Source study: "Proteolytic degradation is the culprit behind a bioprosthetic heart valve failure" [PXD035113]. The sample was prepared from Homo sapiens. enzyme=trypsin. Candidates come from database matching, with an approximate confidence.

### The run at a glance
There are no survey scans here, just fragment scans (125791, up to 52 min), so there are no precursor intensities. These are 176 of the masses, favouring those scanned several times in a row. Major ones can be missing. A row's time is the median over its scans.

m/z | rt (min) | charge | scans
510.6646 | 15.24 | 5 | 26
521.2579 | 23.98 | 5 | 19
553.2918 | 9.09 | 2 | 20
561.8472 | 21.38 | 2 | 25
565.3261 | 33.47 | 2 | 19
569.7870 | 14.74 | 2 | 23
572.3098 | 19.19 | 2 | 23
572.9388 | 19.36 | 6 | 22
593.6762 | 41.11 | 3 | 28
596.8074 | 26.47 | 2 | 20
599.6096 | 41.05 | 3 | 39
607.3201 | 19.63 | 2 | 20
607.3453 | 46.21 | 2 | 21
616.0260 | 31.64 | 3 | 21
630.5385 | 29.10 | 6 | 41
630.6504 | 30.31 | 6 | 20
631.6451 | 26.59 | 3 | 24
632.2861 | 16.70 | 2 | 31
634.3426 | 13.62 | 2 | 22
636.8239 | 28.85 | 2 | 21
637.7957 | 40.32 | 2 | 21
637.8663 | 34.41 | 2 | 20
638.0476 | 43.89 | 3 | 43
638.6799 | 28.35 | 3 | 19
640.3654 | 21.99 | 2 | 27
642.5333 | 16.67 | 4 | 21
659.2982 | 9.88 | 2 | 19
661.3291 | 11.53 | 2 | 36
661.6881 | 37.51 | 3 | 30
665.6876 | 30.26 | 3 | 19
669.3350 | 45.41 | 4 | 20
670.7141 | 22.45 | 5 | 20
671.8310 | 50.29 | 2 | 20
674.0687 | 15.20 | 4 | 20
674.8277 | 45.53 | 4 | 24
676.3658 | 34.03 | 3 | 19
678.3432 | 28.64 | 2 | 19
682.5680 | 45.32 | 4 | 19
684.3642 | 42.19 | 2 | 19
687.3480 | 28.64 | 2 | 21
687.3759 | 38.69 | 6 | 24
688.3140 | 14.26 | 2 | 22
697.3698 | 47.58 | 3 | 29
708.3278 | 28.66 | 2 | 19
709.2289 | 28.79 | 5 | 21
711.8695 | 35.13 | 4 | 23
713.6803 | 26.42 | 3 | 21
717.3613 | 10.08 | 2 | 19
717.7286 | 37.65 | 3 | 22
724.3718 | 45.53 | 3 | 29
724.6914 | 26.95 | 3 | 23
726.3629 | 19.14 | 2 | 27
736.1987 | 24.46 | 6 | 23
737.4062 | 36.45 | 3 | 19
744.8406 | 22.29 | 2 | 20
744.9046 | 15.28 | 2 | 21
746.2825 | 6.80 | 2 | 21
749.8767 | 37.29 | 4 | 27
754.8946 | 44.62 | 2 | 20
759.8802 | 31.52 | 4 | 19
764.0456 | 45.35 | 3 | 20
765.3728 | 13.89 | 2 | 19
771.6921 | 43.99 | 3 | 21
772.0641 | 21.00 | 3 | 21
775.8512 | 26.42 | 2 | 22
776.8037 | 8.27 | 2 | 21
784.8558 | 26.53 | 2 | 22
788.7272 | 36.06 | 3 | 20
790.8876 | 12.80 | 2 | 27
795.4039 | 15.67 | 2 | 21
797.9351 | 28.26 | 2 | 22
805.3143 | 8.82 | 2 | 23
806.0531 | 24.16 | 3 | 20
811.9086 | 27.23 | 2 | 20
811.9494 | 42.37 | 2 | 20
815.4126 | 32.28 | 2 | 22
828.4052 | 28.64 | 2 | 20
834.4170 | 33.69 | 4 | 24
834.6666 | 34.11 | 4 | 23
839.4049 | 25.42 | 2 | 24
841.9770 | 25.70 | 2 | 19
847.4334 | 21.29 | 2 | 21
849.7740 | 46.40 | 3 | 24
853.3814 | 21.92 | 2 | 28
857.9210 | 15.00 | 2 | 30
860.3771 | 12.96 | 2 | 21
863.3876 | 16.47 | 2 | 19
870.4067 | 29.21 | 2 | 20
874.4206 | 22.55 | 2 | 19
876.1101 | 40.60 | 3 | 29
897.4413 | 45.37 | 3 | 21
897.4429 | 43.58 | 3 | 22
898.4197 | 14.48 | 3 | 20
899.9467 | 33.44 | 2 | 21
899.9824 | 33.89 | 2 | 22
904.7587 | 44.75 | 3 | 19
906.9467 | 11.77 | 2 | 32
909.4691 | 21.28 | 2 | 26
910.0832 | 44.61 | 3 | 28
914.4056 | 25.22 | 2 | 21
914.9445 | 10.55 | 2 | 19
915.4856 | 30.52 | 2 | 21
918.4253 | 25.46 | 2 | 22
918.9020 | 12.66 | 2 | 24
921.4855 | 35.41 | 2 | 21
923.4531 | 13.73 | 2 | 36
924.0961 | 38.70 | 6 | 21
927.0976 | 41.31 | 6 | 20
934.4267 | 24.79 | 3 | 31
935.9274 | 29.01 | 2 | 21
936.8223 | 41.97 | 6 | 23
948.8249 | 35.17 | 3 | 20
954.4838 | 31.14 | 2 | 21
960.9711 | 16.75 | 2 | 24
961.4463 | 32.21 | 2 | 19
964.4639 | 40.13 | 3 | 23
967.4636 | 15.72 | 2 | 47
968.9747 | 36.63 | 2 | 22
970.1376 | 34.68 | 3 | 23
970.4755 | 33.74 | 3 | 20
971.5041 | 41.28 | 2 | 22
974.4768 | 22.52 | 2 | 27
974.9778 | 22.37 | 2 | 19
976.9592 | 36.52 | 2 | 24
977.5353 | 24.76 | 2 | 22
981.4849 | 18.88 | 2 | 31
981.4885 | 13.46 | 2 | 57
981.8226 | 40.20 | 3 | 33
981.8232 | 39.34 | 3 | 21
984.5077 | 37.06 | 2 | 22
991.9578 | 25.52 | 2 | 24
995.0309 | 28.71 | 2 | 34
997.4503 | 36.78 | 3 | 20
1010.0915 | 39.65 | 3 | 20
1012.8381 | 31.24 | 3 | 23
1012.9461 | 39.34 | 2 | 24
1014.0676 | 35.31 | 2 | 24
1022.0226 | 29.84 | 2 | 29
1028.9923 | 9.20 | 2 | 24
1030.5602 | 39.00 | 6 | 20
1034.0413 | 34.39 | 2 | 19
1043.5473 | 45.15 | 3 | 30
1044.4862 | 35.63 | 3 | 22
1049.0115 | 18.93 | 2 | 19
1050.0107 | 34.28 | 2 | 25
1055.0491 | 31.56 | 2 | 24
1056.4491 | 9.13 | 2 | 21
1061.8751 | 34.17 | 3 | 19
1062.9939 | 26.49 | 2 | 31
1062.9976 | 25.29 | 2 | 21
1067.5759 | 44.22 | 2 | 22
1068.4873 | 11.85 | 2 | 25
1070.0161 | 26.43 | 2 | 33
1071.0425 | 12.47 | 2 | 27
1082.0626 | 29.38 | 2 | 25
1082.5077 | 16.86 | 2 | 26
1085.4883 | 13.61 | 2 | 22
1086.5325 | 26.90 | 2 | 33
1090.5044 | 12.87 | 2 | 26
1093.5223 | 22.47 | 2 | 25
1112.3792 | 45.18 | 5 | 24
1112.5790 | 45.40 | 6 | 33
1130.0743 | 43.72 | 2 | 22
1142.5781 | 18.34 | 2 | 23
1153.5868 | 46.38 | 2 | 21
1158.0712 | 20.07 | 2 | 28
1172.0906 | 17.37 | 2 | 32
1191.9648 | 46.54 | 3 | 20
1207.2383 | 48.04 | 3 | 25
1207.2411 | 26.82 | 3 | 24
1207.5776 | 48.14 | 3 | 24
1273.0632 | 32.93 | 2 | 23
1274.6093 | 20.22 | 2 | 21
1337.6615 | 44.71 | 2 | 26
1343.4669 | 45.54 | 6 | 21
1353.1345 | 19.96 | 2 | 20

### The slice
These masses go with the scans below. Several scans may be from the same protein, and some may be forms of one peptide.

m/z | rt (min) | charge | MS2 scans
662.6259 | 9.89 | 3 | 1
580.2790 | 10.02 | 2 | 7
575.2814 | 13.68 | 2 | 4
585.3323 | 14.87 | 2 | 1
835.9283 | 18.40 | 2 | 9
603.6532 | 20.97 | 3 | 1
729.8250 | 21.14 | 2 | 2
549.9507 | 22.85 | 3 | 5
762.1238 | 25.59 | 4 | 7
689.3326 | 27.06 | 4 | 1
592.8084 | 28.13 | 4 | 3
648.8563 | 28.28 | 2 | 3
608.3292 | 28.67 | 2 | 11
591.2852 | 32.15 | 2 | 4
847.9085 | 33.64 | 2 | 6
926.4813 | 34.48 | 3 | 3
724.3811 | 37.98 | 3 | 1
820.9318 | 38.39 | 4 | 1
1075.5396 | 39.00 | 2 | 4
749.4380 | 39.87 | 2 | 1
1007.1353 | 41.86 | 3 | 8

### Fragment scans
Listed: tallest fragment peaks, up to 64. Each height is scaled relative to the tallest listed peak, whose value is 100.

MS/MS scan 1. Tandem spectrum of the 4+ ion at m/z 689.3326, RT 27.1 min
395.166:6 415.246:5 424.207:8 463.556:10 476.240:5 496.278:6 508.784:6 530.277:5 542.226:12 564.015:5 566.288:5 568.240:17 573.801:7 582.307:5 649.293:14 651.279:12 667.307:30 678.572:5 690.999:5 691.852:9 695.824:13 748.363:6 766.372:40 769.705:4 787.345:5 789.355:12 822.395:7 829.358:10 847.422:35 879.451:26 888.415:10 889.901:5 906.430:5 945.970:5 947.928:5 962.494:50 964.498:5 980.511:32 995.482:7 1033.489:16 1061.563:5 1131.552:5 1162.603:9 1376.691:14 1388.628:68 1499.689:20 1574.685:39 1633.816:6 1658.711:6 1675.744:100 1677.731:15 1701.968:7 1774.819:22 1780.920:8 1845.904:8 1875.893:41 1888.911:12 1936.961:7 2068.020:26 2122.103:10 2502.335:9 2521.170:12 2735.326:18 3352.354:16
Suggested sequence: AEEHTVVLTVTGEPC(+57.02)HFPFQYHR (prob. 90%)
Source protein: Coagulation factor XII (F12, P00748)
Marked peaks:
395.166 6 none
415.246 5 none
424.207 8 y(6)++
463.556 10 y(10)+++
476.240 5 none
496.278 6 none
508.784 6 none
530.277 5 none
542.226 12 none
564.015 5 none
566.288 5 y(8)++
568.240 17 b(5)
573.801 7 none
582.307 5 none
649.293 14 b(6)-H2O
651.279 12 none
667.307 30 b(6)
678.572 5 none
690.999 5 none
691.852 9 none
695.824 13 none
748.363 6 b(7)-H2O
766.372 40 b(7)
769.705 4 none
787.345 5 none
789.355 12 none
822.395 7 none
829.358 10 y(13)-H2O++
847.422 35 y(6)
879.451 26 b(8)
888.415 10 none
889.901 5 none
906.430 5 none
945.970 5 none
947.928 5 none
962.494 50 b(9)-H2O
964.498 5 none
980.511 32 b(9)
995.482 7 none
1033.489 16 none
1061.563 5 b(10)-H2O
1131.552 5 y(8)
1162.603 9 b(11)-H2O
1376.691 14 none
1388.628 68 y(10)
1499.689 20 y(11)-H2O
1574.685 39 y(12)
1633.816 6 none
1658.711 6 y(13)-NH3
1675.744 100 y(13)
1677.731 15 none
1701.968 7 none
1774.819 22 y(14)
1780.920 8 none
1845.904 8 none
1875.893 41 y(15)
1888.911 12 none
1936.961 7 none
2068.020 26 none
2122.103 10 none
2502.335 9 none
2521.170 12 none
2735.326 18 none
3352.354 16 none

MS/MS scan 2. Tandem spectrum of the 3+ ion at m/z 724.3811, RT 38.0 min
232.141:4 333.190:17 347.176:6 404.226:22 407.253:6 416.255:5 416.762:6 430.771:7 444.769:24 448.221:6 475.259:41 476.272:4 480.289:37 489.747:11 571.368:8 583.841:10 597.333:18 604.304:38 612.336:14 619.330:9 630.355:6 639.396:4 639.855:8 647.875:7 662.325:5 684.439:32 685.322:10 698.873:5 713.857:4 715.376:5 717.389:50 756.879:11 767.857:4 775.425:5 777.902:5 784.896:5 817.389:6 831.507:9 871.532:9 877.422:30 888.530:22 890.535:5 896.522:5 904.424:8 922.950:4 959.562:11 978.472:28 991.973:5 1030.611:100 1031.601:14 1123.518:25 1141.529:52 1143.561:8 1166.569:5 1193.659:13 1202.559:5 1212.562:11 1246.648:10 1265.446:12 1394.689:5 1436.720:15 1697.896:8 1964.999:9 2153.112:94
Suggested sequence: RISTILFGAAYTC(+57.02)LEAATGR (prob. 99%)
Source protein: Aminopeptidase B (RNPEP, Q9H4A4)
Marked peaks:
232.141 4 y(2)
333.190 17 y(3)
347.176 6 none
404.226 22 y(4)
407.253 6 b(7)-H2O++
416.255 5 b(7)++
416.762 6 none
430.771 7 none
444.769 24 b(8)++
448.221 6 none
475.259 41 y(5)
476.272 4 none
480.289 37 b(9)++
489.747 11 y(9)++
571.368 8 none
583.841 10 none
597.333 18 b(11)++
604.304 38 y(6)
612.336 14 none
619.330 9 none
630.355 6 none
639.396 4 none
639.855 8 none
647.875 7 none
662.325 5 none
684.439 32 b(6)
685.322 10 none
698.873 5 none
713.857 4 none
715.376 5 none
717.389 50 y(7)
756.879 11 none
767.857 4 none
775.425 5 b(14)-H2O++
777.902 5 none
784.896 5 none
817.389 6 none
831.507 9 b(7)
871.532 9 none
877.422 30 y(8)
888.530 22 b(8)
890.535 5 none
896.522 5 none
904.424 8 none
922.950 4 none
959.562 11 b(9)
978.472 28 y(9)
991.973 5 none
1030.611 100 b(10)
1031.601 14 none
1123.518 25 y(10)-H2O
1141.529 52 y(10)
1143.561 8 none
1166.569 5 none
1193.659 13 b(11)
1202.559 5 none
1212.562 11 y(11)
1246.648 10 none
1265.446 12 none
1394.689 5 none
1436.720 15 b(13)-H2O
1697.896 8 none
1964.999 9 none
2153.112 94 none

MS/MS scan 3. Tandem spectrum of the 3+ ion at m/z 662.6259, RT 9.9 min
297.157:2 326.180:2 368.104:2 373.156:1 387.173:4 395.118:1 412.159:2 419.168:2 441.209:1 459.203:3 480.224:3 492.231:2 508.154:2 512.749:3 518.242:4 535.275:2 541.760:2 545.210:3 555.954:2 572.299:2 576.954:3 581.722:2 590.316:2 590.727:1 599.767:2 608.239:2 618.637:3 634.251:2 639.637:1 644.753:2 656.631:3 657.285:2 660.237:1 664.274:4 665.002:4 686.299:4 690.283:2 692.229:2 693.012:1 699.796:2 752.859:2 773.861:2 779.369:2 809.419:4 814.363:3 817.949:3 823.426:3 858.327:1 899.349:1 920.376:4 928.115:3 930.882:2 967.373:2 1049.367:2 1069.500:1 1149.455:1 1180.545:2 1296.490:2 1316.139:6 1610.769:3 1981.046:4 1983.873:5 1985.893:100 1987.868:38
Suggested sequence: SNVGAWGDYDDSAFVEPR with an M+1 precursor (prob. 50%); alternatively GDSDFNDSDSDISGDALKK (prob. 5%)
Source protein: POTE ankyrin domain family member J (POTEJ, P0CG39) (or a close relative), if the peptide is right
Marked peaks (best match):
297.157 2 none
326.180 2 none
368.104 2 none
373.156 1 none
387.173 4 none
395.118 1 none
412.159 2 none
419.168 2 none
441.209 1 none
459.203 3 none
480.224 3 none
492.231 2 none
508.154 2 none
512.749 3 none
518.242 4 y(9)++
535.275 2 none
541.760 2 none
545.210 3 none
555.954 2 none
572.299 2 none
576.954 3 none
581.722 2 none
590.316 2 none
590.727 1 none
599.767 2 y(10)++
608.239 2 none
618.637 3 none
634.251 2 none
639.637 1 none
644.753 2 none
656.631 3 precursor-NH3+++
657.285 2 y(11)++
660.237 1 none
664.274 4 none
665.002 4 none
686.299 4 none
690.283 2 none
692.229 2 none
693.012 1 none
699.796 2 none
752.859 2 none
773.861 2 none
779.369 2 none
809.419 4 none
814.363 3 y(14)++
817.949 3 none
823.426 3 none
858.327 1 none
899.349 1 none
920.376 4 none
928.115 3 none
930.882 2 none
967.373 2 none
1049.367 2 none
1069.500 1 none
1149.455 1 none
1180.545 2 y(10)-H2O
1296.490 2 none
1316.139 6 none
1610.769 3 none
1981.046 4 none
1983.873 5 none
1985.893 100 none
1987.868 38 none

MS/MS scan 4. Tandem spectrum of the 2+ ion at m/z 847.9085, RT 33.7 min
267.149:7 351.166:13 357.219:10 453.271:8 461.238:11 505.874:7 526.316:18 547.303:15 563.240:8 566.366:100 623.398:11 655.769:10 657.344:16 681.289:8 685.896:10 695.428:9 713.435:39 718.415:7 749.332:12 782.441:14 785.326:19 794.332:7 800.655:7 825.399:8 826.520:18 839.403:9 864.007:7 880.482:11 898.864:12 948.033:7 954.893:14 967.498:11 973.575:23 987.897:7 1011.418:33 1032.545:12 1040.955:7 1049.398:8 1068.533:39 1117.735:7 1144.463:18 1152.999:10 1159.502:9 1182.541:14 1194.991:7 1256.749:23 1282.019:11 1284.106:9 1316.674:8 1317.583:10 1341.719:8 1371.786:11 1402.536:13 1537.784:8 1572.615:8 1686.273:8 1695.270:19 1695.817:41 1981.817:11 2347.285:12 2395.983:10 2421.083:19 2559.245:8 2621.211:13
Suggested sequence: ASGYTFTSYGISWVR (prob. 90%)
Source protein: Immunoglobulin heavy variable 1-18 (IGHV1-18, A0A0C4DH31)
Marked peaks:
267.149 7 none
351.166 13 none
357.219 10 none
453.271 8 none
461.238 11 none
505.874 7 none
526.316 18 none
547.303 15 y(4)
563.240 8 none
566.366 100 none
623.398 11 none
655.769 10 none
657.344 16 none
681.289 8 none
685.896 10 none
695.428 9 none
713.435 39 none
718.415 7 none
749.332 12 none
782.441 14 none
785.326 19 none
794.332 7 none
800.655 7 none
825.399 8 none
826.520 18 none
839.403 9 precursor-NH3++
864.007 7 none
880.482 11 y(7)
898.864 12 none
948.033 7 none
954.893 14 none
967.498 11 y(8)
973.575 23 none
987.897 7 none
1011.418 33 none
1032.545 12 none
1040.955 7 none
1049.398 8 none
1068.533 39 y(9)
1117.735 7 none
1144.463 18 none
1152.999 10 none
1159.502 9 none
1182.541 14 none
1194.991 7 none
1256.749 23 none
1282.019 11 none
1284.106 9 none
1316.674 8 y(11)
1317.583 10 none
1341.719 8 none
1371.786 11 none
1402.536 13 none
1537.784 8 none
1572.615 8 none
1686.273 8 none
1695.270 19 none
1695.817 41 none
1981.817 11 none
2347.285 12 none
2395.983 10 none
2421.083 19 none
2559.245 8 none
2621.211 13 none

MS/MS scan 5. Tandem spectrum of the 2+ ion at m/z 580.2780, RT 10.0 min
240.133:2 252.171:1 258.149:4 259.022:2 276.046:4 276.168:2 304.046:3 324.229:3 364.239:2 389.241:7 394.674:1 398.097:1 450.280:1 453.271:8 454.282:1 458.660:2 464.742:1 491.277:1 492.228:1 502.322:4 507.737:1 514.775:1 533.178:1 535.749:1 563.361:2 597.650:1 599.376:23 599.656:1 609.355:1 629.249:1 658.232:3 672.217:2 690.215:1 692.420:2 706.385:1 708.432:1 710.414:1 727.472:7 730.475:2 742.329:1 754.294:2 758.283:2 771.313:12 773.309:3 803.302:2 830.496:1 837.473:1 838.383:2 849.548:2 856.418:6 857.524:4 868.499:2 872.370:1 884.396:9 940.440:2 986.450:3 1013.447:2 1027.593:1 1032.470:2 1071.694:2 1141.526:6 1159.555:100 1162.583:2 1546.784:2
Suggested sequence: DYSYEIIEK (prob. 40%)
Source protein: Microtubule-associated protein 1B (MAP1B, P46821), if the peptide is right
Marked peaks:
240.133 2 none
252.171 1 none
258.149 4 y(2)-H2O
259.022 2 none
276.046 4 none
276.168 2 none
304.046 3 none
324.229 3 none
364.239 2 none
389.241 7 y(3)
394.674 1 none
398.097 1 none
450.280 1 none
453.271 8 none
454.282 1 none
458.660 2 none
464.742 1 none
491.277 1 none
492.228 1 none
502.322 4 y(4)
507.737 1 none
514.775 1 none
533.178 1 none
535.749 1 none
563.361 2 none
597.650 1 none
599.376 23 none
599.656 1 none
609.355 1 none
629.249 1 none
658.232 3 b(5)
672.217 2 none
690.215 1 none
692.420 2 none
706.385 1 none
708.432 1 none
710.414 1 none
727.472 7 none
730.475 2 none
742.329 1 none
754.294 2 none
758.283 2 none
771.313 12 b(6)
773.309 3 none
803.302 2 none
830.496 1 none
837.473 1 none
838.383 2 none
849.548 2 none
856.418 6 none
857.524 4 none
868.499 2 none
872.370 1 none
884.396 9 b(7)
940.440 2 none
986.450 3 none
1013.447 2 b(8)
1027.593 1 none
1032.470 2 none
1071.694 2 none
1141.526 6 none
1159.555 100 none
1162.583 2 none
1546.784 2 none

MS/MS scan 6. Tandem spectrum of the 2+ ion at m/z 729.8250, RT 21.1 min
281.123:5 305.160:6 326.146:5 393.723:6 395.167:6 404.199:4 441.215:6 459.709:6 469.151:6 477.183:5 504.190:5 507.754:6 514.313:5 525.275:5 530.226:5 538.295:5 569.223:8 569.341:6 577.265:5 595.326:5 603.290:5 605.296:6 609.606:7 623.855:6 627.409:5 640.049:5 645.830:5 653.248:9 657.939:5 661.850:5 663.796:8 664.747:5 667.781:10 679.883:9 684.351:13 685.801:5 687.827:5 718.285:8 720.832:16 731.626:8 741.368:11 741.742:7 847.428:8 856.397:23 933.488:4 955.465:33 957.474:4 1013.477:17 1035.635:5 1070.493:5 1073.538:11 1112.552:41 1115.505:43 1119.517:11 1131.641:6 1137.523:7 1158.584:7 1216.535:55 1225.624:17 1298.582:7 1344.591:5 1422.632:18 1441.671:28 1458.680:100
Suggested sequence: NGATC(+57.02)VDGFNTFR (prob. 99%)
Source protein: Versican core protein (VCAN, P13611)
Marked peaks:
281.123 5 none
305.160 6 y(2)-NH3
326.146 5 b(4)-H2O
393.723 6 none
395.167 6 none
404.199 4 none
441.215 6 none
459.709 6 none
469.151 6 none
477.183 5 none
504.190 5 b(5)
507.754 6 none
514.313 5 none
525.275 5 none
530.226 5 none
538.295 5 none
569.223 8 none
569.341 6 none
577.265 5 none
595.326 5 none
603.290 5 none
605.296 6 none
609.606 7 none
623.855 6 none
627.409 5 none
640.049 5 none
645.830 5 none
653.248 9 none
657.939 5 none
661.850 5 none
663.796 8 y(12)-H2O++
664.747 5 none
667.781 10 none
679.883 9 none
684.351 13 y(5)
685.801 5 none
687.827 5 none
718.285 8 b(7)
720.832 16 precursor-H2O++
731.626 8 none
741.368 11 y(6)
741.742 7 none
847.428 8 none
856.397 23 y(7)
933.488 4 none
955.465 33 y(8)
957.474 4 none
1013.477 17 none
1035.635 5 none
1070.493 5 none
1073.538 11 none
1112.552 41 none
1115.505 43 y(9)
1119.517 11 none
1131.641 6 none
1137.523 7 none
1158.584 7 none
1216.535 55 y(10)
1225.624 17 none
1298.582 7 none
1344.591 5 y(12)
1422.632 18 none
1441.671 28 none
1458.680 100 none

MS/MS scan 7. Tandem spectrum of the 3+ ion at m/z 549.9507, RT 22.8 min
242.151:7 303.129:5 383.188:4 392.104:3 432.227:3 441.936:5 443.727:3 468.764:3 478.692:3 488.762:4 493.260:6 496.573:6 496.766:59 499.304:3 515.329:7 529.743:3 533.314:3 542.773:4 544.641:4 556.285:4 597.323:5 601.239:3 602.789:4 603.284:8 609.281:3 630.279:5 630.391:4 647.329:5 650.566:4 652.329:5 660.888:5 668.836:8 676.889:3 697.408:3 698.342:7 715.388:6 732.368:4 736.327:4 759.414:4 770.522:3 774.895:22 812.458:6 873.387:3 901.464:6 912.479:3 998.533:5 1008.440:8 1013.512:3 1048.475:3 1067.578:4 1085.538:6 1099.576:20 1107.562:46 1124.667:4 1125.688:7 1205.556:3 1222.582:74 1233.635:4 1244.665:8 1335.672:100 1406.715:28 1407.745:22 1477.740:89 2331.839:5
Suggested sequence: VAAALDDGSALGRFER (prob. 90%)
Source protein: Thymidine phosphorylase (TYMP, P19971)
Marked peaks:
242.151 7 b(3)
303.129 5 none
383.188 4 none
392.104 3 none
432.227 3 none
441.936 5 none
443.727 3 none
468.764 3 none
478.692 3 none
488.762 4 none
493.260 6 none
496.573 6 none
496.766 59 y(9)++
499.304 3 none
515.329 7 none
529.743 3 none
533.314 3 none
542.773 4 none
544.641 4 none
556.285 4 none
597.323 5 none
601.239 3 none
602.789 4 y(11)-H2O++
603.284 8 y(11)-NH3++
609.281 3 none
630.279 5 none
630.391 4 none
647.329 5 y(5)-NH3
650.566 4 none
652.329 5 none
660.888 5 none
668.836 8 none
676.889 3 none
697.408 3 none
698.342 7 none
715.388 6 none
732.368 4 none
736.327 4 none
759.414 4 y(6)-H2O
770.522 3 none
774.895 22 y(15)++
812.458 6 none
873.387 3 none
901.464 6 none
912.479 3 none
998.533 5 none
1008.440 8 none
1013.512 3 none
1048.475 3 none
1067.578 4 none
1085.538 6 none
1099.576 20 none
1107.562 46 y(10)
1124.667 4 none
1125.688 7 none
1205.556 3 y(11)-NH3
1222.582 74 y(11)
1233.635 4 none
1244.665 8 none
1335.672 100 y(12)
1406.715 28 y(13)
1407.745 22 none
1477.740 89 y(14)
2331.839 5 none

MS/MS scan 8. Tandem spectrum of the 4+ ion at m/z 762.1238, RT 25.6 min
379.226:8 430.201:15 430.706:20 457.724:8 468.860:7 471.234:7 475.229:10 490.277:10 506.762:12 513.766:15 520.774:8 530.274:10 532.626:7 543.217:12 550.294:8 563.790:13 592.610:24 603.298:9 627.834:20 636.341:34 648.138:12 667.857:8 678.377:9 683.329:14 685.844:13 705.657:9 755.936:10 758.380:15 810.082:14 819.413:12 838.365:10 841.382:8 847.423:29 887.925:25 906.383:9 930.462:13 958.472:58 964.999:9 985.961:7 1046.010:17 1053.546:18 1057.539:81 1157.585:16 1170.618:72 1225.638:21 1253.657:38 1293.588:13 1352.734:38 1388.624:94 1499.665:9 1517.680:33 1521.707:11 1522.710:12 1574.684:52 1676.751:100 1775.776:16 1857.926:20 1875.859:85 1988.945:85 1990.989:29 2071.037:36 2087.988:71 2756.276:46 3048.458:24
Relative to scan 1, the neutral mass is about 291.16 Da heavier. Recurring here: scan 1's y(6), y(10), y(12) and y(15). Shifted by that mass: that scan's b(6) to 958.47 (b(8) here), b(7) to 1057.54 (b(9) here), b(8) to 1170.62 (b(10) here).
Suggested sequence: YKAEEHTVVLTVTGEPC(+57.02)HFPFQYHR (prob. 90%)
Source protein: Coagulation factor XII (F12, P00748)
Marked peaks:
379.226 8 none
430.201 15 b(7)++
430.706 20 none
457.724 8 none
468.860 7 none
471.234 7 none
475.229 10 none
490.277 10 none
506.762 12 none
513.766 15 none
520.774 8 none
530.274 10 none
532.626 7 none
543.217 12 none
550.294 8 none
563.790 13 none
592.610 24 none
603.298 9 y(4)
627.834 20 b(11)-NH3++
636.341 34 b(11)++
648.138 12 none
667.857 8 none
678.377 9 none
683.329 14 none
685.844 13 none
705.657 9 none
755.936 10 none
758.380 15 none
810.082 14 none
819.413 12 none
838.365 10 y(13)++
841.382 8 b(7)-H2O
847.423 29 y(6)
887.925 25 y(14)++
906.383 9 none
930.462 13 none
958.472 58 b(8)
964.999 9 none
985.961 7 y(16)-H2O++
1046.010 17 none
1053.546 18 none
1057.539 81 b(9)
1157.585 16 none
1170.618 72 b(10)
1225.638 21 none
1253.657 38 b(11)-H2O
1293.588 13 none
1352.734 38 b(12)-H2O
1388.624 94 y(10)
1499.665 9 y(11)-H2O
1517.680 33 y(11)
1521.707 11 none
1522.710 12 none
1574.684 52 y(12)
1676.751 100 none
1775.776 16 none
1857.926 20 none
1875.859 85 y(15)
1988.945 85 y(16)
1990.989 29 none
2071.037 36 none
2087.988 71 y(17)
2756.276 46 none
3048.458 24 none

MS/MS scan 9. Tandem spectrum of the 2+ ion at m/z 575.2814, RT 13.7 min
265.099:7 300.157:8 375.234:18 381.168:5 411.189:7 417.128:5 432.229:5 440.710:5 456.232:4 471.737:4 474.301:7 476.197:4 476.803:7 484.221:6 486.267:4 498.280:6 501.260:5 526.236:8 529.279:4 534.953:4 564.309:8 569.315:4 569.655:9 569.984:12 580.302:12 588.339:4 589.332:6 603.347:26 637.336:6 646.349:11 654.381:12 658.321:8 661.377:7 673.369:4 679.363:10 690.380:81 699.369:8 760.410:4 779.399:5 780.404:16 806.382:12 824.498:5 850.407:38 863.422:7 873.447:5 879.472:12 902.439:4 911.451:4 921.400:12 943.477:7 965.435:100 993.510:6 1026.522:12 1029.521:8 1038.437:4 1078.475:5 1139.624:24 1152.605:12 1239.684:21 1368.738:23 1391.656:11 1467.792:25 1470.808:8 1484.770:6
Suggested sequence: ALDC(+57.02)SEVTVR (prob. 99%)
Source protein: Nicotinate phosphoribosyltransferase (NAPRT, Q6XQN6)
Marked peaks:
265.099 7 none
300.157 8 b(3)
375.234 18 y(3)
381.168 5 none
411.189 7 none
417.128 5 none
432.229 5 none
440.710 5 none
456.232 4 none
471.737 4 none
474.301 7 y(4)
476.197 4 none
476.803 7 none
484.221 6 none
486.267 4 none
498.280 6 none
501.260 5 none
526.236 8 none
529.279 4 none
534.953 4 none
564.309 8 none
569.315 4 none
569.655 9 none
569.984 12 none
580.302 12 none
588.339 4 none
589.332 6 none
603.347 26 y(5)
637.336 6 none
646.349 11 none
654.381 12 none
658.321 8 none
661.377 7 none
673.369 4 none
679.363 10 none
690.380 81 y(6)
699.369 8 none
760.410 4 none
779.399 5 none
780.404 16 none
806.382 12 none
824.498 5 none
850.407 38 y(7)
863.422 7 none
873.447 5 none
879.472 12 none
902.439 4 none
911.451 4 none
921.400 12 none
943.477 7 none
965.435 100 y(8)
993.510 6 none
1026.522 12 none
1029.521 8 none
1038.437 4 none
1078.475 5 none
1139.624 24 none
1152.605 12 none
1239.684 21 none
1368.738 23 none
1391.656 11 none
1467.792 25 none
1470.808 8 none
1484.770 6 none

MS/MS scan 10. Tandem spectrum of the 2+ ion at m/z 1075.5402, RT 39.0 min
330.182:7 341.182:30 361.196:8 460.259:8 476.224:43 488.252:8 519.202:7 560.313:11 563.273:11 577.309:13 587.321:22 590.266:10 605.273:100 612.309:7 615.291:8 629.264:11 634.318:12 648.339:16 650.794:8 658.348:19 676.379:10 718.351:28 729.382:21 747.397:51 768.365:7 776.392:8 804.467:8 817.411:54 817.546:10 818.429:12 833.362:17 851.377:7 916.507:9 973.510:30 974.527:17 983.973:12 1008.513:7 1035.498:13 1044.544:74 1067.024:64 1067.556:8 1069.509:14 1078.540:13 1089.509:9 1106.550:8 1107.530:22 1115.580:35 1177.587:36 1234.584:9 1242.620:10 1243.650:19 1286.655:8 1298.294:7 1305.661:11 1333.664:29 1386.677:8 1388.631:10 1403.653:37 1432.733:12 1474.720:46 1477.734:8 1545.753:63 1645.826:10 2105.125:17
Suggested sequence: ALASYVAAC(+57.02)QAAGVVIEDWR (prob. 99%)
Source protein: IgGFc-binding protein (FCGBP, Q9Y6R7)
Marked peaks:
330.182 7 none
341.182 30 none
361.196 8 y(2)
460.259 8 none
476.224 43 y(3)
488.252 8 b(5)-H2O
519.202 7 none
560.313 11 none
563.273 11 none
577.309 13 none
587.321 22 b(6)-H2O
590.266 10 none
605.273 100 y(4)
612.309 7 none
615.291 8 none
629.264 11 none
634.318 12 none
648.339 16 none
650.794 8 none
658.348 19 b(7)-H2O
676.379 10 b(7)
718.351 28 y(5)
729.382 21 b(8)-H2O
747.397 51 b(8)
768.365 7 none
776.392 8 none
804.467 8 none
817.411 54 y(6)
817.546 10 none
818.429 12 none
833.362 17 none
851.377 7 none
916.507 9 y(7)
973.510 30 y(8)
974.527 17 none
983.973 12 none
1008.513 7 none
1035.498 13 b(10)
1044.544 74 y(9)
1067.024 64 precursor-NH3++
1067.556 8 none
1069.509 14 none
1078.540 13 a(11)
1089.509 9 b(11)-NH3
1106.550 8 b(11)
1107.530 22 none
1115.580 35 y(10)
1177.587 36 b(12)
1234.584 9 b(13)
1242.620 10 none
1243.650 19 y(11)
1286.655 8 none
1298.294 7 none
1305.661 11 a(14)
1333.664 29 b(14)
1386.677 8 none
1388.631 10 none
1403.653 37 y(12)
1432.733 12 b(15)
1474.720 46 y(13)
1477.734 8 none
1545.753 63 y(14)
1645.826 10 none
2105.125 17 none

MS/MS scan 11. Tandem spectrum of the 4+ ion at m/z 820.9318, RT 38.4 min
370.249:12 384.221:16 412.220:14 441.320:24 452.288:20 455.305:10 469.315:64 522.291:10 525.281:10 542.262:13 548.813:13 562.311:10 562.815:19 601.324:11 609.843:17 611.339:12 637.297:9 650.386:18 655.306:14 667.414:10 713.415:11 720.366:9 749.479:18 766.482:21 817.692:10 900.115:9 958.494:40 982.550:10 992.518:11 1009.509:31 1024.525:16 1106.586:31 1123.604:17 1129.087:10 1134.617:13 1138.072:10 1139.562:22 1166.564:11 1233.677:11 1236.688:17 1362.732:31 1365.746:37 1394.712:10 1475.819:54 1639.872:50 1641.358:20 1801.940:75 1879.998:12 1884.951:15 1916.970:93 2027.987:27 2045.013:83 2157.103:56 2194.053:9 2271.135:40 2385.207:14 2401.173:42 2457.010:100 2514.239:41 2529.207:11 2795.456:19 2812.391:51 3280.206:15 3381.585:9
Suggested sequence: LKNIPTVNENLENYYLEVNQLEKFDIK (prob. 99%)
Source protein: Lumican (LUM, P51884)
Marked peaks:
370.249 12 none
384.221 16 none
412.220 14 PTVN internal
441.320 24 a(4)
452.288 20 b(4)-NH3
455.305 10 none
469.315 64 b(4)
522.291 10 y(4)
525.281 10 none
542.262 13 none
548.813 13 none
562.311 10 b(10)++
562.815 19 none
601.324 11 y(14)+++
609.843 17 b(11)-H2O++
611.339 12 none
637.297 9 none
650.386 18 y(5)
655.306 14 PTVNEN internal
667.414 10 b(6)
713.415 11 none
720.366 9 none
749.479 18 none
766.482 21 b(7)
817.692 10 none
900.115 9 none
958.494 40 y(15)++
982.550 10 none
992.518 11 none
1009.509 31 none
1024.525 16 b(17)++
1106.586 31 b(10)-NH3
1123.604 17 b(10)
1129.087 10 none
1134.617 13 y(9)
1138.072 10 none
1139.562 22 none
1166.564 11 none
1233.677 11 y(10)
1236.688 17 b(11)
1362.732 31 y(11)
1365.746 37 b(12)
1394.712 10 none
1475.819 54 y(12)
1639.872 50 none
1641.358 20 none
1801.940 75 y(14)
1879.998 12 none
1884.951 15 none
1916.970 93 none
2027.987 27 y(16)-NH3
2045.013 83 y(16)
2157.103 56 none
2194.053 9 none
2271.135 40 none
2385.207 14 none
2401.173 42 y(19)
2457.010 100 none
2514.239 41 none
2529.207 11 none
2795.456 19 none
2812.391 51 y(23)
3280.206 15 none
3381.585 9 none

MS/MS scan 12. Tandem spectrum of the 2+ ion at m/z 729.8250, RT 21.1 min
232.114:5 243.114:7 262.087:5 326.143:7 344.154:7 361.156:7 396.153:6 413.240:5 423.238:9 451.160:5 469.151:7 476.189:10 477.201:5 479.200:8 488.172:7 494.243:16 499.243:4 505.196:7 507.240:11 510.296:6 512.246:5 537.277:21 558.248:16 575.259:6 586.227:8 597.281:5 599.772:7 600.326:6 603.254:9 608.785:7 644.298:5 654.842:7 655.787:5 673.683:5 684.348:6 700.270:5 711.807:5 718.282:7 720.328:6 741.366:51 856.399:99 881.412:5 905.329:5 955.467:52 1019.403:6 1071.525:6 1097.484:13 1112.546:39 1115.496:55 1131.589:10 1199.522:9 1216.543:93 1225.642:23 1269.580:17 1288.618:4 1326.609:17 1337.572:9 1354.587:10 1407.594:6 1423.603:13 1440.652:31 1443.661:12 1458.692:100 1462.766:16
The same precursor as scan 6 and at about the same time. Recurring here: that scan's b(7), y(5), y(6), y(7), y(8), y(9) and y(10).
Suggested sequence: NGATC(+57.02)VDGFNTFR (prob. 99%)
Source protein: Versican core protein (VCAN, P13611)
Marked peaks:
232.114 5 none
243.114 7 none
262.087 5 TC(+57.02) internal
326.143 7 b(4)-H2O
344.154 7 b(4)
361.156 7 TC(+57.02)V internal
396.153 6 none
413.240 5 none
423.238 9 y(3)
451.160 5 none
469.151 7 none
476.189 10 none
477.201 5 none
479.200 8 none
488.172 7 none
494.243 16 none
499.243 4 none
505.196 7 none
507.240 11 none
510.296 6 none
512.246 5 none
537.277 21 y(4)
558.248 16 y(9)++
575.259 6 a(6)
586.227 8 b(6)-NH3
597.281 5 none
599.772 7 y(10)-H2O++
600.326 6 none
603.254 9 b(6)
608.785 7 y(10)++
644.298 5 y(11)++
654.842 7 none
655.787 5 none
673.683 5 none
684.348 6 y(5)
700.270 5 b(7)-H2O
711.807 5 none
718.282 7 b(7)
720.328 6 none
741.366 51 y(6)
856.399 99 y(7)
881.412 5 none
905.329 5 b(9)-NH3
955.467 52 y(8)
1019.403 6 b(10)-NH3
1071.525 6 none
1097.484 13 y(9)-H2O
1112.546 39 none
1115.496 55 y(9)
1131.589 10 none
1199.522 9 y(10)-NH3
1216.543 93 y(10)
1225.642 23 none
1269.580 17 y(11)-H2O
1288.618 4 none
1326.609 17 y(12)-H2O
1337.572 9 none
1354.587 10 none
1407.594 6 none
1423.603 13 none
1440.652 31 none
1443.661 12 none
1458.692 100 none
1462.766 16 none

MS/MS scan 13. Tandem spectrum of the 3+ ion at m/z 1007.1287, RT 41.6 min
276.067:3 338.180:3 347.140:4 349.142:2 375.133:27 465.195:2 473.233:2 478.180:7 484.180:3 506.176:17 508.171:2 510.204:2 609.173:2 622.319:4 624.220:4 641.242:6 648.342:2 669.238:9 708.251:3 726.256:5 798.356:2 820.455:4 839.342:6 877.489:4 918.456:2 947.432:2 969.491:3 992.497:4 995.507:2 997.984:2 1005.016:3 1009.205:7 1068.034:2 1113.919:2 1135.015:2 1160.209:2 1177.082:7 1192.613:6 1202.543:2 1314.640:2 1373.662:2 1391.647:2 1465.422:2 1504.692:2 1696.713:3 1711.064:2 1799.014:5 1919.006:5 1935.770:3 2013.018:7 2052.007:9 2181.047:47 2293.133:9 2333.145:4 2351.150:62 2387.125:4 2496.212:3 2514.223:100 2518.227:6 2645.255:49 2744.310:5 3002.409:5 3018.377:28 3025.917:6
Suggested sequence: C(+57.02)DVMYGIEDTQDTVSLTVDGVVFHYR (prob. 99%)
Source protein: Versican core protein (VCAN, P13611)
Marked peaks:
276.067 3 b(2)
338.180 3 y(2)
347.140 4 a(3)
349.142 2 none
375.133 27 b(3)
465.195 2 none
473.233 2 none
478.180 7 a(4)
484.180 3 none
506.176 17 b(4)
508.171 2 none
510.204 2 none
609.173 2 none
622.319 4 y(4)
624.220 4 none
641.242 6 a(5)
648.342 2 none
669.238 9 b(5)
708.251 3 b(6)-H2O
726.256 5 b(6)
798.356 2 none
820.455 4 y(6)
839.342 6 b(7)
877.489 4 none
918.456 2 none
947.432 2 none
969.491 3 none
992.497 4 y(8)
995.507 2 none
997.984 2 none
1005.016 3 none
1009.205 7 none
1068.034 2 none
1113.919 2 none
1135.015 2 none
1160.209 2 none
1177.082 7 none
1192.613 6 y(10)
1202.543 2 none
1314.640 2 none
1373.662 2 none
1391.647 2 none
1465.422 2 none
1504.692 2 none
1696.713 3 none
1711.064 2 none
1799.014 5 none
1919.006 5 none
1935.770 3 none
2013.018 7 none
2052.007 9 y(18)
2181.047 47 y(19)
2293.133 9 none
2333.145 4 y(21)-H2O
2351.150 62 y(21)
2387.125 4 none
2496.212 3 y(22)-H2O
2514.223 100 y(22)
2518.227 6 none
2645.255 49 y(23)
2744.310 5 y(24)
3002.409 5 none
3018.377 28 none
3025.917 6 none

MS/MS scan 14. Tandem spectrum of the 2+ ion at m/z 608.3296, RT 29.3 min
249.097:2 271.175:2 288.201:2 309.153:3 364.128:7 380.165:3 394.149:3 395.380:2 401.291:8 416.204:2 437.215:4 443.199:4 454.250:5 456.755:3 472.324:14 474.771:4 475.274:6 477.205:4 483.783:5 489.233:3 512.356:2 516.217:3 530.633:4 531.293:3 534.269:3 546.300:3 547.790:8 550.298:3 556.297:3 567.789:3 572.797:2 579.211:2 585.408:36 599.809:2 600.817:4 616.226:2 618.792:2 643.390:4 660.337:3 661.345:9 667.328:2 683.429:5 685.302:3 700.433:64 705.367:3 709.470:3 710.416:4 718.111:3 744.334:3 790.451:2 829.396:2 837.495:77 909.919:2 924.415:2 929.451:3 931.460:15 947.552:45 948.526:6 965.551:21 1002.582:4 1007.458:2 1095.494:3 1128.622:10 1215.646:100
Suggested sequence: SYQHDLALLR (prob. 99%)
Source protein: Coagulation factor XII (F12, P00748)
Marked peaks:
249.097 2 none
271.175 2 y(2)-NH3
288.201 2 y(2)
309.153 3 none
364.128 7 none
380.165 3 none
394.149 3 none
395.380 2 none
401.291 8 y(3)
416.204 2 none
437.215 4 HDLA internal
443.199 4 none
454.250 5 none
456.755 3 none
472.324 14 y(4)
474.771 4 y(8)-NH3++
475.274 6 none
477.205 4 none
483.783 5 none
489.233 3 none
512.356 2 none
516.217 3 b(4)
530.633 4 none
531.293 3 none
534.269 3 none
546.300 3 none
547.790 8 none
550.298 3 none
556.297 3 y(9)-NH3++
567.789 3 none
572.797 2 none
579.211 2 none
585.408 36 y(5)
599.809 2 precursor-NH3++
600.817 4 none
616.226 2 none
618.792 2 none
643.390 4 none
660.337 3 none
661.345 9 none
667.328 2 none
683.429 5 none
685.302 3 none
700.433 64 y(6)
705.367 3 none
709.470 3 none
710.416 4 none
718.111 3 none
744.334 3 b(6)
790.451 2 none
829.396 2 none
837.495 77 y(7)
909.919 2 none
924.415 2 none
929.451 3 none
931.460 15 none
947.552 45 y(8)-H2O
948.526 6 y(8)-NH3
965.551 21 y(8)
1002.582 4 none
1007.458 2 none
1095.494 3 none
1128.622 10 y(9)
1215.646 100 precursor

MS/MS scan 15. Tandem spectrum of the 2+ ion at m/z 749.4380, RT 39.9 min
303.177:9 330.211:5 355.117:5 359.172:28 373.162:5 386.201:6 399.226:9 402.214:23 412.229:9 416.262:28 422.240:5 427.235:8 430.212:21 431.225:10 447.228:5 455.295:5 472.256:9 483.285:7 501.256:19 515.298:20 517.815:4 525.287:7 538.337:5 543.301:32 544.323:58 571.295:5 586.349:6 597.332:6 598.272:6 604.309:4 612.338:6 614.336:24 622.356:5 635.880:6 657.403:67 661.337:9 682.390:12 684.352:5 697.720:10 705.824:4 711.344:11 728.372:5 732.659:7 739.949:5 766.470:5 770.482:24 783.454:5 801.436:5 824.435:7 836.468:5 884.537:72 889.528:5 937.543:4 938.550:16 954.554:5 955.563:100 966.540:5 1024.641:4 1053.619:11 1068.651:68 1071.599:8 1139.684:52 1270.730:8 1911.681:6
Suggested sequence: AGVMALANLLQIQR (prob. 90%)
Source protein: RNA transcription, translation and transport factor protein (RTRAF, Q9Y224)
Marked peaks:
303.177 9 y(2)
330.211 5 none
355.117 5 none
359.172 28 b(4)
373.162 5 none
386.201 6 none
399.226 9 none
402.214 23 a(5)
412.229 9 none
416.262 28 y(3)
422.240 5 none
427.235 8 none
430.212 21 b(5)
431.225 10 none
447.228 5 none
455.295 5 none
472.256 9 none
483.285 7 none
501.256 19 none
515.298 20 a(6)
517.815 4 none
525.287 7 b(6)-H2O
538.337 5 none
543.301 32 b(6)
544.323 58 y(4)
571.295 5 none
586.349 6 none
597.332 6 none
598.272 6 none
604.309 4 none
612.338 6 none
614.336 24 b(7)
622.356 5 none
635.880 6 y(11)++
657.403 67 y(5)
661.337 9 none
682.390 12 none
684.352 5 none
697.720 10 none
705.824 4 none
711.344 11 b(8)-NH3
728.372 5 b(8)
732.659 7 none
739.949 5 none
766.470 5 none
770.482 24 y(6)
783.454 5 none
801.436 5 none
824.435 7 b(9)-NH3
836.468 5 none
884.537 72 y(7)
889.528 5 none
937.543 4 none
938.550 16 y(8)-NH3
954.554 5 b(10)
955.563 100 y(8)
966.540 5 none
1024.641 4 none
1053.619 11 none
1068.651 68 y(9)
1071.599 8 none
1139.684 52 y(10)
1270.730 8 y(11)
1911.681 6 none

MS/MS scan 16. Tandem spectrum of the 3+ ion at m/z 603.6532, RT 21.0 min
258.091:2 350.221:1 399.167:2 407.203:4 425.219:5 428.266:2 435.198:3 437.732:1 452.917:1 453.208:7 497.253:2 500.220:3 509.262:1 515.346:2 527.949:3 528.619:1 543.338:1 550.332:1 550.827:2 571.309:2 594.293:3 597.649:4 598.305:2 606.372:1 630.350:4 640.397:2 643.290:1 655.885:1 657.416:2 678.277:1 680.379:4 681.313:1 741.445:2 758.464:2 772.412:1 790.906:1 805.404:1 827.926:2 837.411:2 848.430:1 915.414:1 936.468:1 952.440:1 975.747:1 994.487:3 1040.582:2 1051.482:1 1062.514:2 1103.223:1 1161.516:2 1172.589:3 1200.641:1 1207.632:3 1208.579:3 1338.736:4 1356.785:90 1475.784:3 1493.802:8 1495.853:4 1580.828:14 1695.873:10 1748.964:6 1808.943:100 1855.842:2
Suggested sequence: LDSHPC(+57.02)LEVTAAALRR (prob. 99%)
Source protein: Aminopeptidase B (RNPEP, Q9H4A4)
Marked peaks:
258.091 2 none
350.221 1 none
399.167 2 none
407.203 4 none
425.219 5 none
428.266 2 none
435.198 3 b(4)-H2O
437.732 1 none
452.917 1 none
453.208 7 b(4)
497.253 2 none
500.220 3 PC(+57.02)LE internal
509.262 1 none
515.346 2 y(4)
527.949 3 none
528.619 1 none
543.338 1 none
550.332 1 y(10)++
550.827 2 none
571.309 2 none
594.293 3 none
597.649 4 precursor-H2O+++
598.305 2 none
606.372 1 none
630.350 4 y(11)++
640.397 2 y(6)-NH3
643.290 1 none
655.885 1 none
657.416 2 y(6)
678.277 1 none
680.379 4 none
681.313 1 none
741.445 2 y(7)-NH3
758.464 2 y(7)
772.412 1 none
790.906 1 y(14)++
805.404 1 none
827.926 2 none
837.411 2 none
848.430 1 y(15)++
915.414 1 none
936.468 1 none
952.440 1 none
975.747 1 none
994.487 3 none
1040.582 2 none
1051.482 1 b(9)
1062.514 2 none
1103.223 1 none
1161.516 2 none
1172.589 3 none
1200.641 1 none
1207.632 3 none
1208.579 3 none
1338.736 4 y(12)-H2O
1356.785 90 none
1475.784 3 y(13)-H2O
1493.802 8 y(13)
1495.853 4 none
1580.828 14 y(14)
1695.873 10 y(15)
1748.964 6 none
1808.943 100 precursor
1855.842 2 none

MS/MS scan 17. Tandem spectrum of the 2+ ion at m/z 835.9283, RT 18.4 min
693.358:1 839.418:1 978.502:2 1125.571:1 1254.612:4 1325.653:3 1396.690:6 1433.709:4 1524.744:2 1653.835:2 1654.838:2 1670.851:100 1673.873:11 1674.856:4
Suggested sequence: AATSRYTLNFEAAQK (prob. 90%)
Source protein: Versican core protein (VCAN, P13611)
Marked peaks:
693.358 1 y(6)
839.418 1 none
978.502 2 b(9)
1125.571 1 b(10)
1254.612 4 b(11)
1325.653 3 b(12)
1396.690 6 b(13)
1433.709 4 none
1524.744 2 b(14)
1653.835 2 none
1654.838 2 none
1670.851 100 precursor
1673.873 11 none
1674.856 4 none

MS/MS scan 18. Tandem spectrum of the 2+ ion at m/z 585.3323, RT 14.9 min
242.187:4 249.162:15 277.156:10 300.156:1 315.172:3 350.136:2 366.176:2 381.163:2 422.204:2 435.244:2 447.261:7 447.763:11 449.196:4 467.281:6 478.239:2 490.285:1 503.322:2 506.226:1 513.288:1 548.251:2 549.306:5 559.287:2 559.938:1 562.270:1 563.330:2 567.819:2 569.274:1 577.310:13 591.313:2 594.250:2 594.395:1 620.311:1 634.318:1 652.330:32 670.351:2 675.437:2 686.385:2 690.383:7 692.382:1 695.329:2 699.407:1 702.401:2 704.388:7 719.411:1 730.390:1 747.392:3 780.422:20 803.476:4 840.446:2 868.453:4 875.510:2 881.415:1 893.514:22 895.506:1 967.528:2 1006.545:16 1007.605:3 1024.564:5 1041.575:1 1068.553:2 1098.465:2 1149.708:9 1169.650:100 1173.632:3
Suggested sequence: YLLKGEYVGK (prob. 90%)
Source protein: Cadherin-5 (CDH5, P33151)
Marked peaks:
242.187 4 none
249.162 15 a(2)
277.156 10 b(2)
300.156 1 none
315.172 3 none
350.136 2 GEY internal
366.176 2 none
381.163 2 none
422.204 2 none
435.244 2 none
447.261 7 y(8)++
447.763 11 none
449.196 4 none
467.281 6 none
478.239 2 none
490.285 1 none
503.322 2 none
506.226 1 none
513.288 1 none
548.251 2 none
549.306 5 none
559.287 2 none
559.938 1 none
562.270 1 none
563.330 2 none
567.819 2 none
569.274 1 none
577.310 13 none
591.313 2 none
594.250 2 none
594.395 1 none
620.311 1 none
634.318 1 y(6)-H2O
652.330 32 y(6)
670.351 2 none
675.437 2 none
686.385 2 b(6)-H2O
690.383 7 none
692.382 1 none
695.329 2 none
699.407 1 none
702.401 2 none
704.388 7 b(6)
719.411 1 none
730.390 1 none
747.392 3 none
780.422 20 y(7)
803.476 4 none
840.446 2 none
868.453 4 none
875.510 2 y(8)-H2O
881.415 1 none
893.514 22 y(8)
895.506 1 none
967.528 2 none
1006.545 16 none
1007.605 3 none
1024.564 5 none
1041.575 1 none
1068.553 2 none
1098.465 2 none
1149.708 9 none
1169.650 100 none
1173.632 3 none

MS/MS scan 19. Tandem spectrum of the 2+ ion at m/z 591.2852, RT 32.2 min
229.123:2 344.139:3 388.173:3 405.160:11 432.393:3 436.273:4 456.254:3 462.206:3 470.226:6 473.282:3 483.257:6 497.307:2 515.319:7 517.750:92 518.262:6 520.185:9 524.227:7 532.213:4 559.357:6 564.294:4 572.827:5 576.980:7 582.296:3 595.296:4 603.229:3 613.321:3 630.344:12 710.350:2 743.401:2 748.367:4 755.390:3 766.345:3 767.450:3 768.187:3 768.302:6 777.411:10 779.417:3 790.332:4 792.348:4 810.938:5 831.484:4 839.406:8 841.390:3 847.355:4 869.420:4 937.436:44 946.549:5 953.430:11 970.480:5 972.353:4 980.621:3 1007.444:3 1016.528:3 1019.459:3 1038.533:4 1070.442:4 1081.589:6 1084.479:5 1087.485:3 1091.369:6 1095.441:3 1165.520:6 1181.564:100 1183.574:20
Suggested sequence: FPC(+57.02)FDTPAVK (prob. 99%)
Source protein: Aminopeptidase B (RNPEP, Q9H4A4) (or a close relative)
Marked peaks:
229.123 2 none
344.139 3 none
388.173 3 none
405.160 11 b(3)
432.393 3 none
436.273 4 none
456.254 3 none
462.206 3 none
470.226 6 none
473.282 3 none
483.257 6 none
497.307 2 y(5)-H2O
515.319 7 y(5)
517.750 92 y(9)++
518.262 6 none
520.185 9 PC(+57.02)FD internal
524.227 7 none
532.213 4 none
559.357 6 none
564.294 4 none
572.827 5 none
576.980 7 none
582.296 3 none
595.296 4 none
603.229 3 none
613.321 3 y(6)-NH3
630.344 12 y(6)
710.350 2 none
743.401 2 none
748.367 4 none
755.390 3 none
766.345 3 none
767.450 3 none
768.187 3 none
768.302 6 b(6)
777.411 10 y(7)
779.417 3 none
790.332 4 none
792.348 4 none
810.938 5 none
831.484 4 none
839.406 8 none
841.390 3 none
847.355 4 b(7)-H2O
869.420 4 none
937.436 44 y(8)
946.549 5 none
953.430 11 none
970.480 5 none
972.353 4 none
980.621 3 none
1007.444 3 none
1016.528 3 none
1019.459 3 none
1038.533 4 none
1070.442 4 none
1081.589 6 none
1084.479 5 none
1087.485 3 none
1091.369 6 none
1095.441 3 none
1165.520 6 none
1181.564 100 precursor
1183.574 20 none

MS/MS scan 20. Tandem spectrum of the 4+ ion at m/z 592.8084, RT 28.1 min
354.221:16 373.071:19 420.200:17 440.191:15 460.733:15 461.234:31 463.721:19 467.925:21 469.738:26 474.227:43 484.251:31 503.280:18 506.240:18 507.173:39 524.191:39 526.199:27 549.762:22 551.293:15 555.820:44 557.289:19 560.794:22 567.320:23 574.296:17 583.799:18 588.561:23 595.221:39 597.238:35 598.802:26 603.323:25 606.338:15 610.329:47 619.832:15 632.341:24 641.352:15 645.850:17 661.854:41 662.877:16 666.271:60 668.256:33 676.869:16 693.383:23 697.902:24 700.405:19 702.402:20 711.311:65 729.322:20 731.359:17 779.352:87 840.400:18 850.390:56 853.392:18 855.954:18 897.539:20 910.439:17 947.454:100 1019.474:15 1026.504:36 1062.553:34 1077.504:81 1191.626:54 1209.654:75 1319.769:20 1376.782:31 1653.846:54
Suggested sequence: HSTGGVGDKVSLVLAPALAAC(+57.02)GC(+57.02)K (prob. 90%)
Source protein: Thymidine phosphorylase (TYMP, P19971)
Marked peaks:
354.221 16 none
373.071 19 none
420.200 17 b(9)++
440.191 15 b(5)
460.733 15 b(10)-H2O++
461.234 31 b(10)-NH3++
463.721 19 none
467.925 21 none
469.738 26 b(10)++
474.227 43 y(9)++
484.251 31 none
503.280 18 none
506.240 18 none
507.173 39 y(4)-NH3
524.191 39 y(4)
526.199 27 none
549.762 22 none
551.293 15 none
555.820 44 none
557.289 19 none
560.794 22 b(12)-H2O++
567.320 23 none
574.296 17 none
583.799 18 none
588.561 23 precursor-NH3++++
595.221 39 y(5)
597.238 35 none
598.802 26 none
603.323 25 none
606.338 15 none
610.329 47 b(13)-H2O++
619.832 15 none
632.341 24 none
641.352 15 none
645.850 17 none
661.854 41 none
662.877 16 none
666.271 60 y(6)
668.256 33 none
676.869 16 none
693.383 23 none
697.902 24 none
700.405 19 none
702.402 20 none
711.311 65 b(8)
729.322 20 none
731.359 17 none
779.352 87 y(7)
840.400 18 none
850.390 56 y(8)
853.392 18 none
855.954 18 none
897.539 20 none
910.439 17 none
947.454 100 y(9)
1019.474 15 none
1026.504 36 none
1062.553 34 none
1077.504 81 none
1191.626 54 none
1209.654 75 none
1319.769 20 none
1376.782 31 none
1653.846 54 none

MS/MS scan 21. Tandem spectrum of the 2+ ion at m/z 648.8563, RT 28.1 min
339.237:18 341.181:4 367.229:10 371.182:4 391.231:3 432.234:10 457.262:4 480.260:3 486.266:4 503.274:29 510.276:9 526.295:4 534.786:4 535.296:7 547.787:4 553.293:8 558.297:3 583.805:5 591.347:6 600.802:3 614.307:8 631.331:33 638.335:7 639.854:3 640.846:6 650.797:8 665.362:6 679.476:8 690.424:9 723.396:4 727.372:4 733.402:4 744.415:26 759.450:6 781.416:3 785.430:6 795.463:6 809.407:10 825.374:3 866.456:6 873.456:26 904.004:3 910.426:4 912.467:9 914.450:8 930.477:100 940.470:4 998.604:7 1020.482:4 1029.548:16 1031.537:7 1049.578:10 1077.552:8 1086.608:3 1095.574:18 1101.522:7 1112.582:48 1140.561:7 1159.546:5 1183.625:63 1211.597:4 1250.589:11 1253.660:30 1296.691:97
Suggested sequence: LAT(-18.01)VGELQAAWR (prob. 90%)
Source protein: Versican core protein (VCAN, P13611)
Marked peaks:
339.237 18 a(4)
341.181 4 none
367.229 10 b(4)
371.182 4 none
391.231 3 none
432.234 10 y(3)
457.262 4 none
480.260 3 none
486.266 4 none
503.274 29 y(4)
510.276 9 none
526.295 4 none
534.786 4 none
535.296 7 none
547.787 4 y(10)-H2O++
553.293 8 b(6)
558.297 3 none
583.805 5 y(11)-NH3++
591.347 6 none
600.802 3 none
614.307 8 y(5)-NH3
631.331 33 y(5)
638.335 7 none
639.854 3 precursor-H2O++
640.846 6 none
650.797 8 none
665.362 6 none
679.476 8 none
690.424 9 none
723.396 4 none
727.372 4 none
733.402 4 none
744.415 26 y(6)
759.450 6 none
781.416 3 none
785.430 6 none
795.463 6 none
809.407 10 none
825.374 3 none
866.456 6 none
873.456 26 y(7)
904.004 3 none
910.426 4 none
912.467 9 y(8)-H2O
914.450 8 none
930.477 100 y(8)
940.470 4 none
998.604 7 none
1020.482 4 none
1029.548 16 y(9)
1031.537 7 none
1049.578 10 none
1077.552 8 none
1086.608 3 none
1095.574 18 none
1101.522 7 none
1112.582 48 y(10)
1140.561 7 none
1159.546 5 none
1183.625 63 y(11)
1211.597 4 none
1250.589 11 none
1253.660 30 none
1296.691 97 none

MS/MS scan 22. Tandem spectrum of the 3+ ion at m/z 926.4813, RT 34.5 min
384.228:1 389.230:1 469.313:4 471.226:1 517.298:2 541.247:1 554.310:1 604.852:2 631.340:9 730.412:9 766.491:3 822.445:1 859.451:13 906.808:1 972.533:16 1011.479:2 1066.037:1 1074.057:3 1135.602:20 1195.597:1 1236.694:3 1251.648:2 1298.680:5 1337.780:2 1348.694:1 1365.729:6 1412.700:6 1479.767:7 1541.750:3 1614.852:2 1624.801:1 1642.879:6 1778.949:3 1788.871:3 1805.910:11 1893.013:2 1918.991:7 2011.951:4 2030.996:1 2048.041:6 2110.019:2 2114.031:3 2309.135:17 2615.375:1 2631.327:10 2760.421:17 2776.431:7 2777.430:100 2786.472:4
Relative to scan 11, this peptide measures about 503.28 Da lighter. Recurring here: that scan's b(4), b(7), b(11) and b(12). Moved by the same mass: that scan's y(9) to 631.34 (y(5) here), y(10) to 730.41 (y(6) here), y(11) to 859.45 (y(7) here), y(12) to 972.53 (y(8) here), y(14) to 1298.68 (y(10) here).
Suggested sequence: LKNIPTVNENLENYYLEVNQLEK (prob. 99%)
Source protein: Lumican (LUM, P51884)
Marked peaks:
384.228 1 none
389.230 1 none
469.313 4 b(4)
471.226 1 none
517.298 2 y(4)
541.247 1 none
554.310 1 none
604.852 2 none
631.340 9 y(5)
730.412 9 y(6)
766.491 3 b(7)
822.445 1 none
859.451 13 y(7)
906.808 1 none
972.533 16 y(8)
1011.479 2 none
1066.037 1 none
1074.057 3 b(18)++
1135.602 20 y(9)
1195.597 1 none
1236.694 3 b(11)
1251.648 2 b(21)++
1298.680 5 y(10)
1337.780 2 none
1348.694 1 b(12)-NH3
1365.729 6 b(12)
1412.700 6 y(11)
1479.767 7 b(13)
1541.750 3 y(12)
1614.852 2 none
1624.801 1 none
1642.879 6 none
1778.949 3 none
1788.871 3 b(15)-NH3
1805.910 11 b(15)
1893.013 2 none
1918.991 7 b(16)
2011.951 4 y(16)
2030.996 1 b(17)-NH3
2048.041 6 b(17)
2110.019 2 none
2114.031 3 none
2309.135 17 y(19)
2615.375 1 none
2631.327 10 b(22)
2760.421 17 none
2776.431 7 none
2777.430 100 precursor
2786.472 4 none

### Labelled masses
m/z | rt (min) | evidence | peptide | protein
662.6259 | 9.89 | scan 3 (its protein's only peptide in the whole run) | SNVGAWGDYDDSAFVEPR with an M+1 precursor (uncertain) | POTEJ (or a close relative), if the peptide is right (rests on one peptide)
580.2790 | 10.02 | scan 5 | DYSYEIIEK (only a guess) | MAP1B, if the peptide is right
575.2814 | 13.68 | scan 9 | ALDC(+57.02)SEVTVR | NAPRT
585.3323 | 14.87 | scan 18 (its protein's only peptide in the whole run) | YLLKGEYVGK | CDH5 (rests on one peptide)
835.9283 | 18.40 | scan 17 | AATSRYTLNFEAAQK | VCAN
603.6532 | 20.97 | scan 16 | LDSHPC(+57.02)LEVTAAALRR | RNPEP
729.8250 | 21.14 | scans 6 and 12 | NGATC(+57.02)VDGFNTFR | VCAN
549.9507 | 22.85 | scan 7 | VAAALDDGSALGRFER | TYMP
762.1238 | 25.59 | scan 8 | YKAEEHTVVLTVTGEPC(+57.02)HFPFQYHR | F12
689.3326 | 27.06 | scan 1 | AEEHTVVLTVTGEPC(+57.02)HFPFQYHR | F12
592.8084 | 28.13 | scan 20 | HSTGGVGDKVSLVLAPALAAC(+57.02)GC(+57.02)K | TYMP
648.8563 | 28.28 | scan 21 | LAT(-18.01)VGELQAAWR | VCAN
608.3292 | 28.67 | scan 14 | SYQHDLALLR | F12
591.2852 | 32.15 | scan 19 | FPC(+57.02)FDTPAVK | RNPEP (or a close relative)
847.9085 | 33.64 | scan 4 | ASGYTFTSYGISWVR | IGHV1-18
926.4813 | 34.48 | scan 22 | LKNIPTVNENLENYYLEVNQLEK | LUM
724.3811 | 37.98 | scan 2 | RISTILFGAAYTC(+57.02)LEAATGR | RNPEP
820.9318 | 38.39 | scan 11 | LKNIPTVNENLENYYLEVNQLEKFDIK | LUM
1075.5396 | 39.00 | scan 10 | ALASYVAAC(+57.02)QAAGVVIEDWR | FCGBP
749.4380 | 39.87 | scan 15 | AGVMALANLLQIQR | RTRAF
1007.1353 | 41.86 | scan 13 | C(+57.02)DVMYGIEDTQDTVSLTVDGVVFHYR | VCAN

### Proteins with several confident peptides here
- Scans 1, 8 and 14: 3 peptides of Coagulation factor XII (F12, P00748). These scans cover residues 31-55 and 457-466 of its 615 residues.
- Scans 2, 16 and 19: 3 peptides of Aminopeptidase B (RNPEP, Q9H4A4). These scans cover residues 80-95, 179-188 and 357-376 of its 650 residues. 1 of the peptides could also come from a close relative.
- Scans 6, 12, 13, 17 and 21: 4 peptides of Versican core protein (VCAN, P13611). These scans cover residues 130-170, 277-288 and 3138-3150 of its 3396 residues.
- Scans 7 and 20: 2 peptides of Thymidine phosphorylase (TYMP, P19971). These scans cover residues 116-139 and 330-345 of its 482 residues.
- Scans 11 and 22: 2 peptides of Lumican (LUM, P51884). These scans cover residues 266-292 of its 338 residues.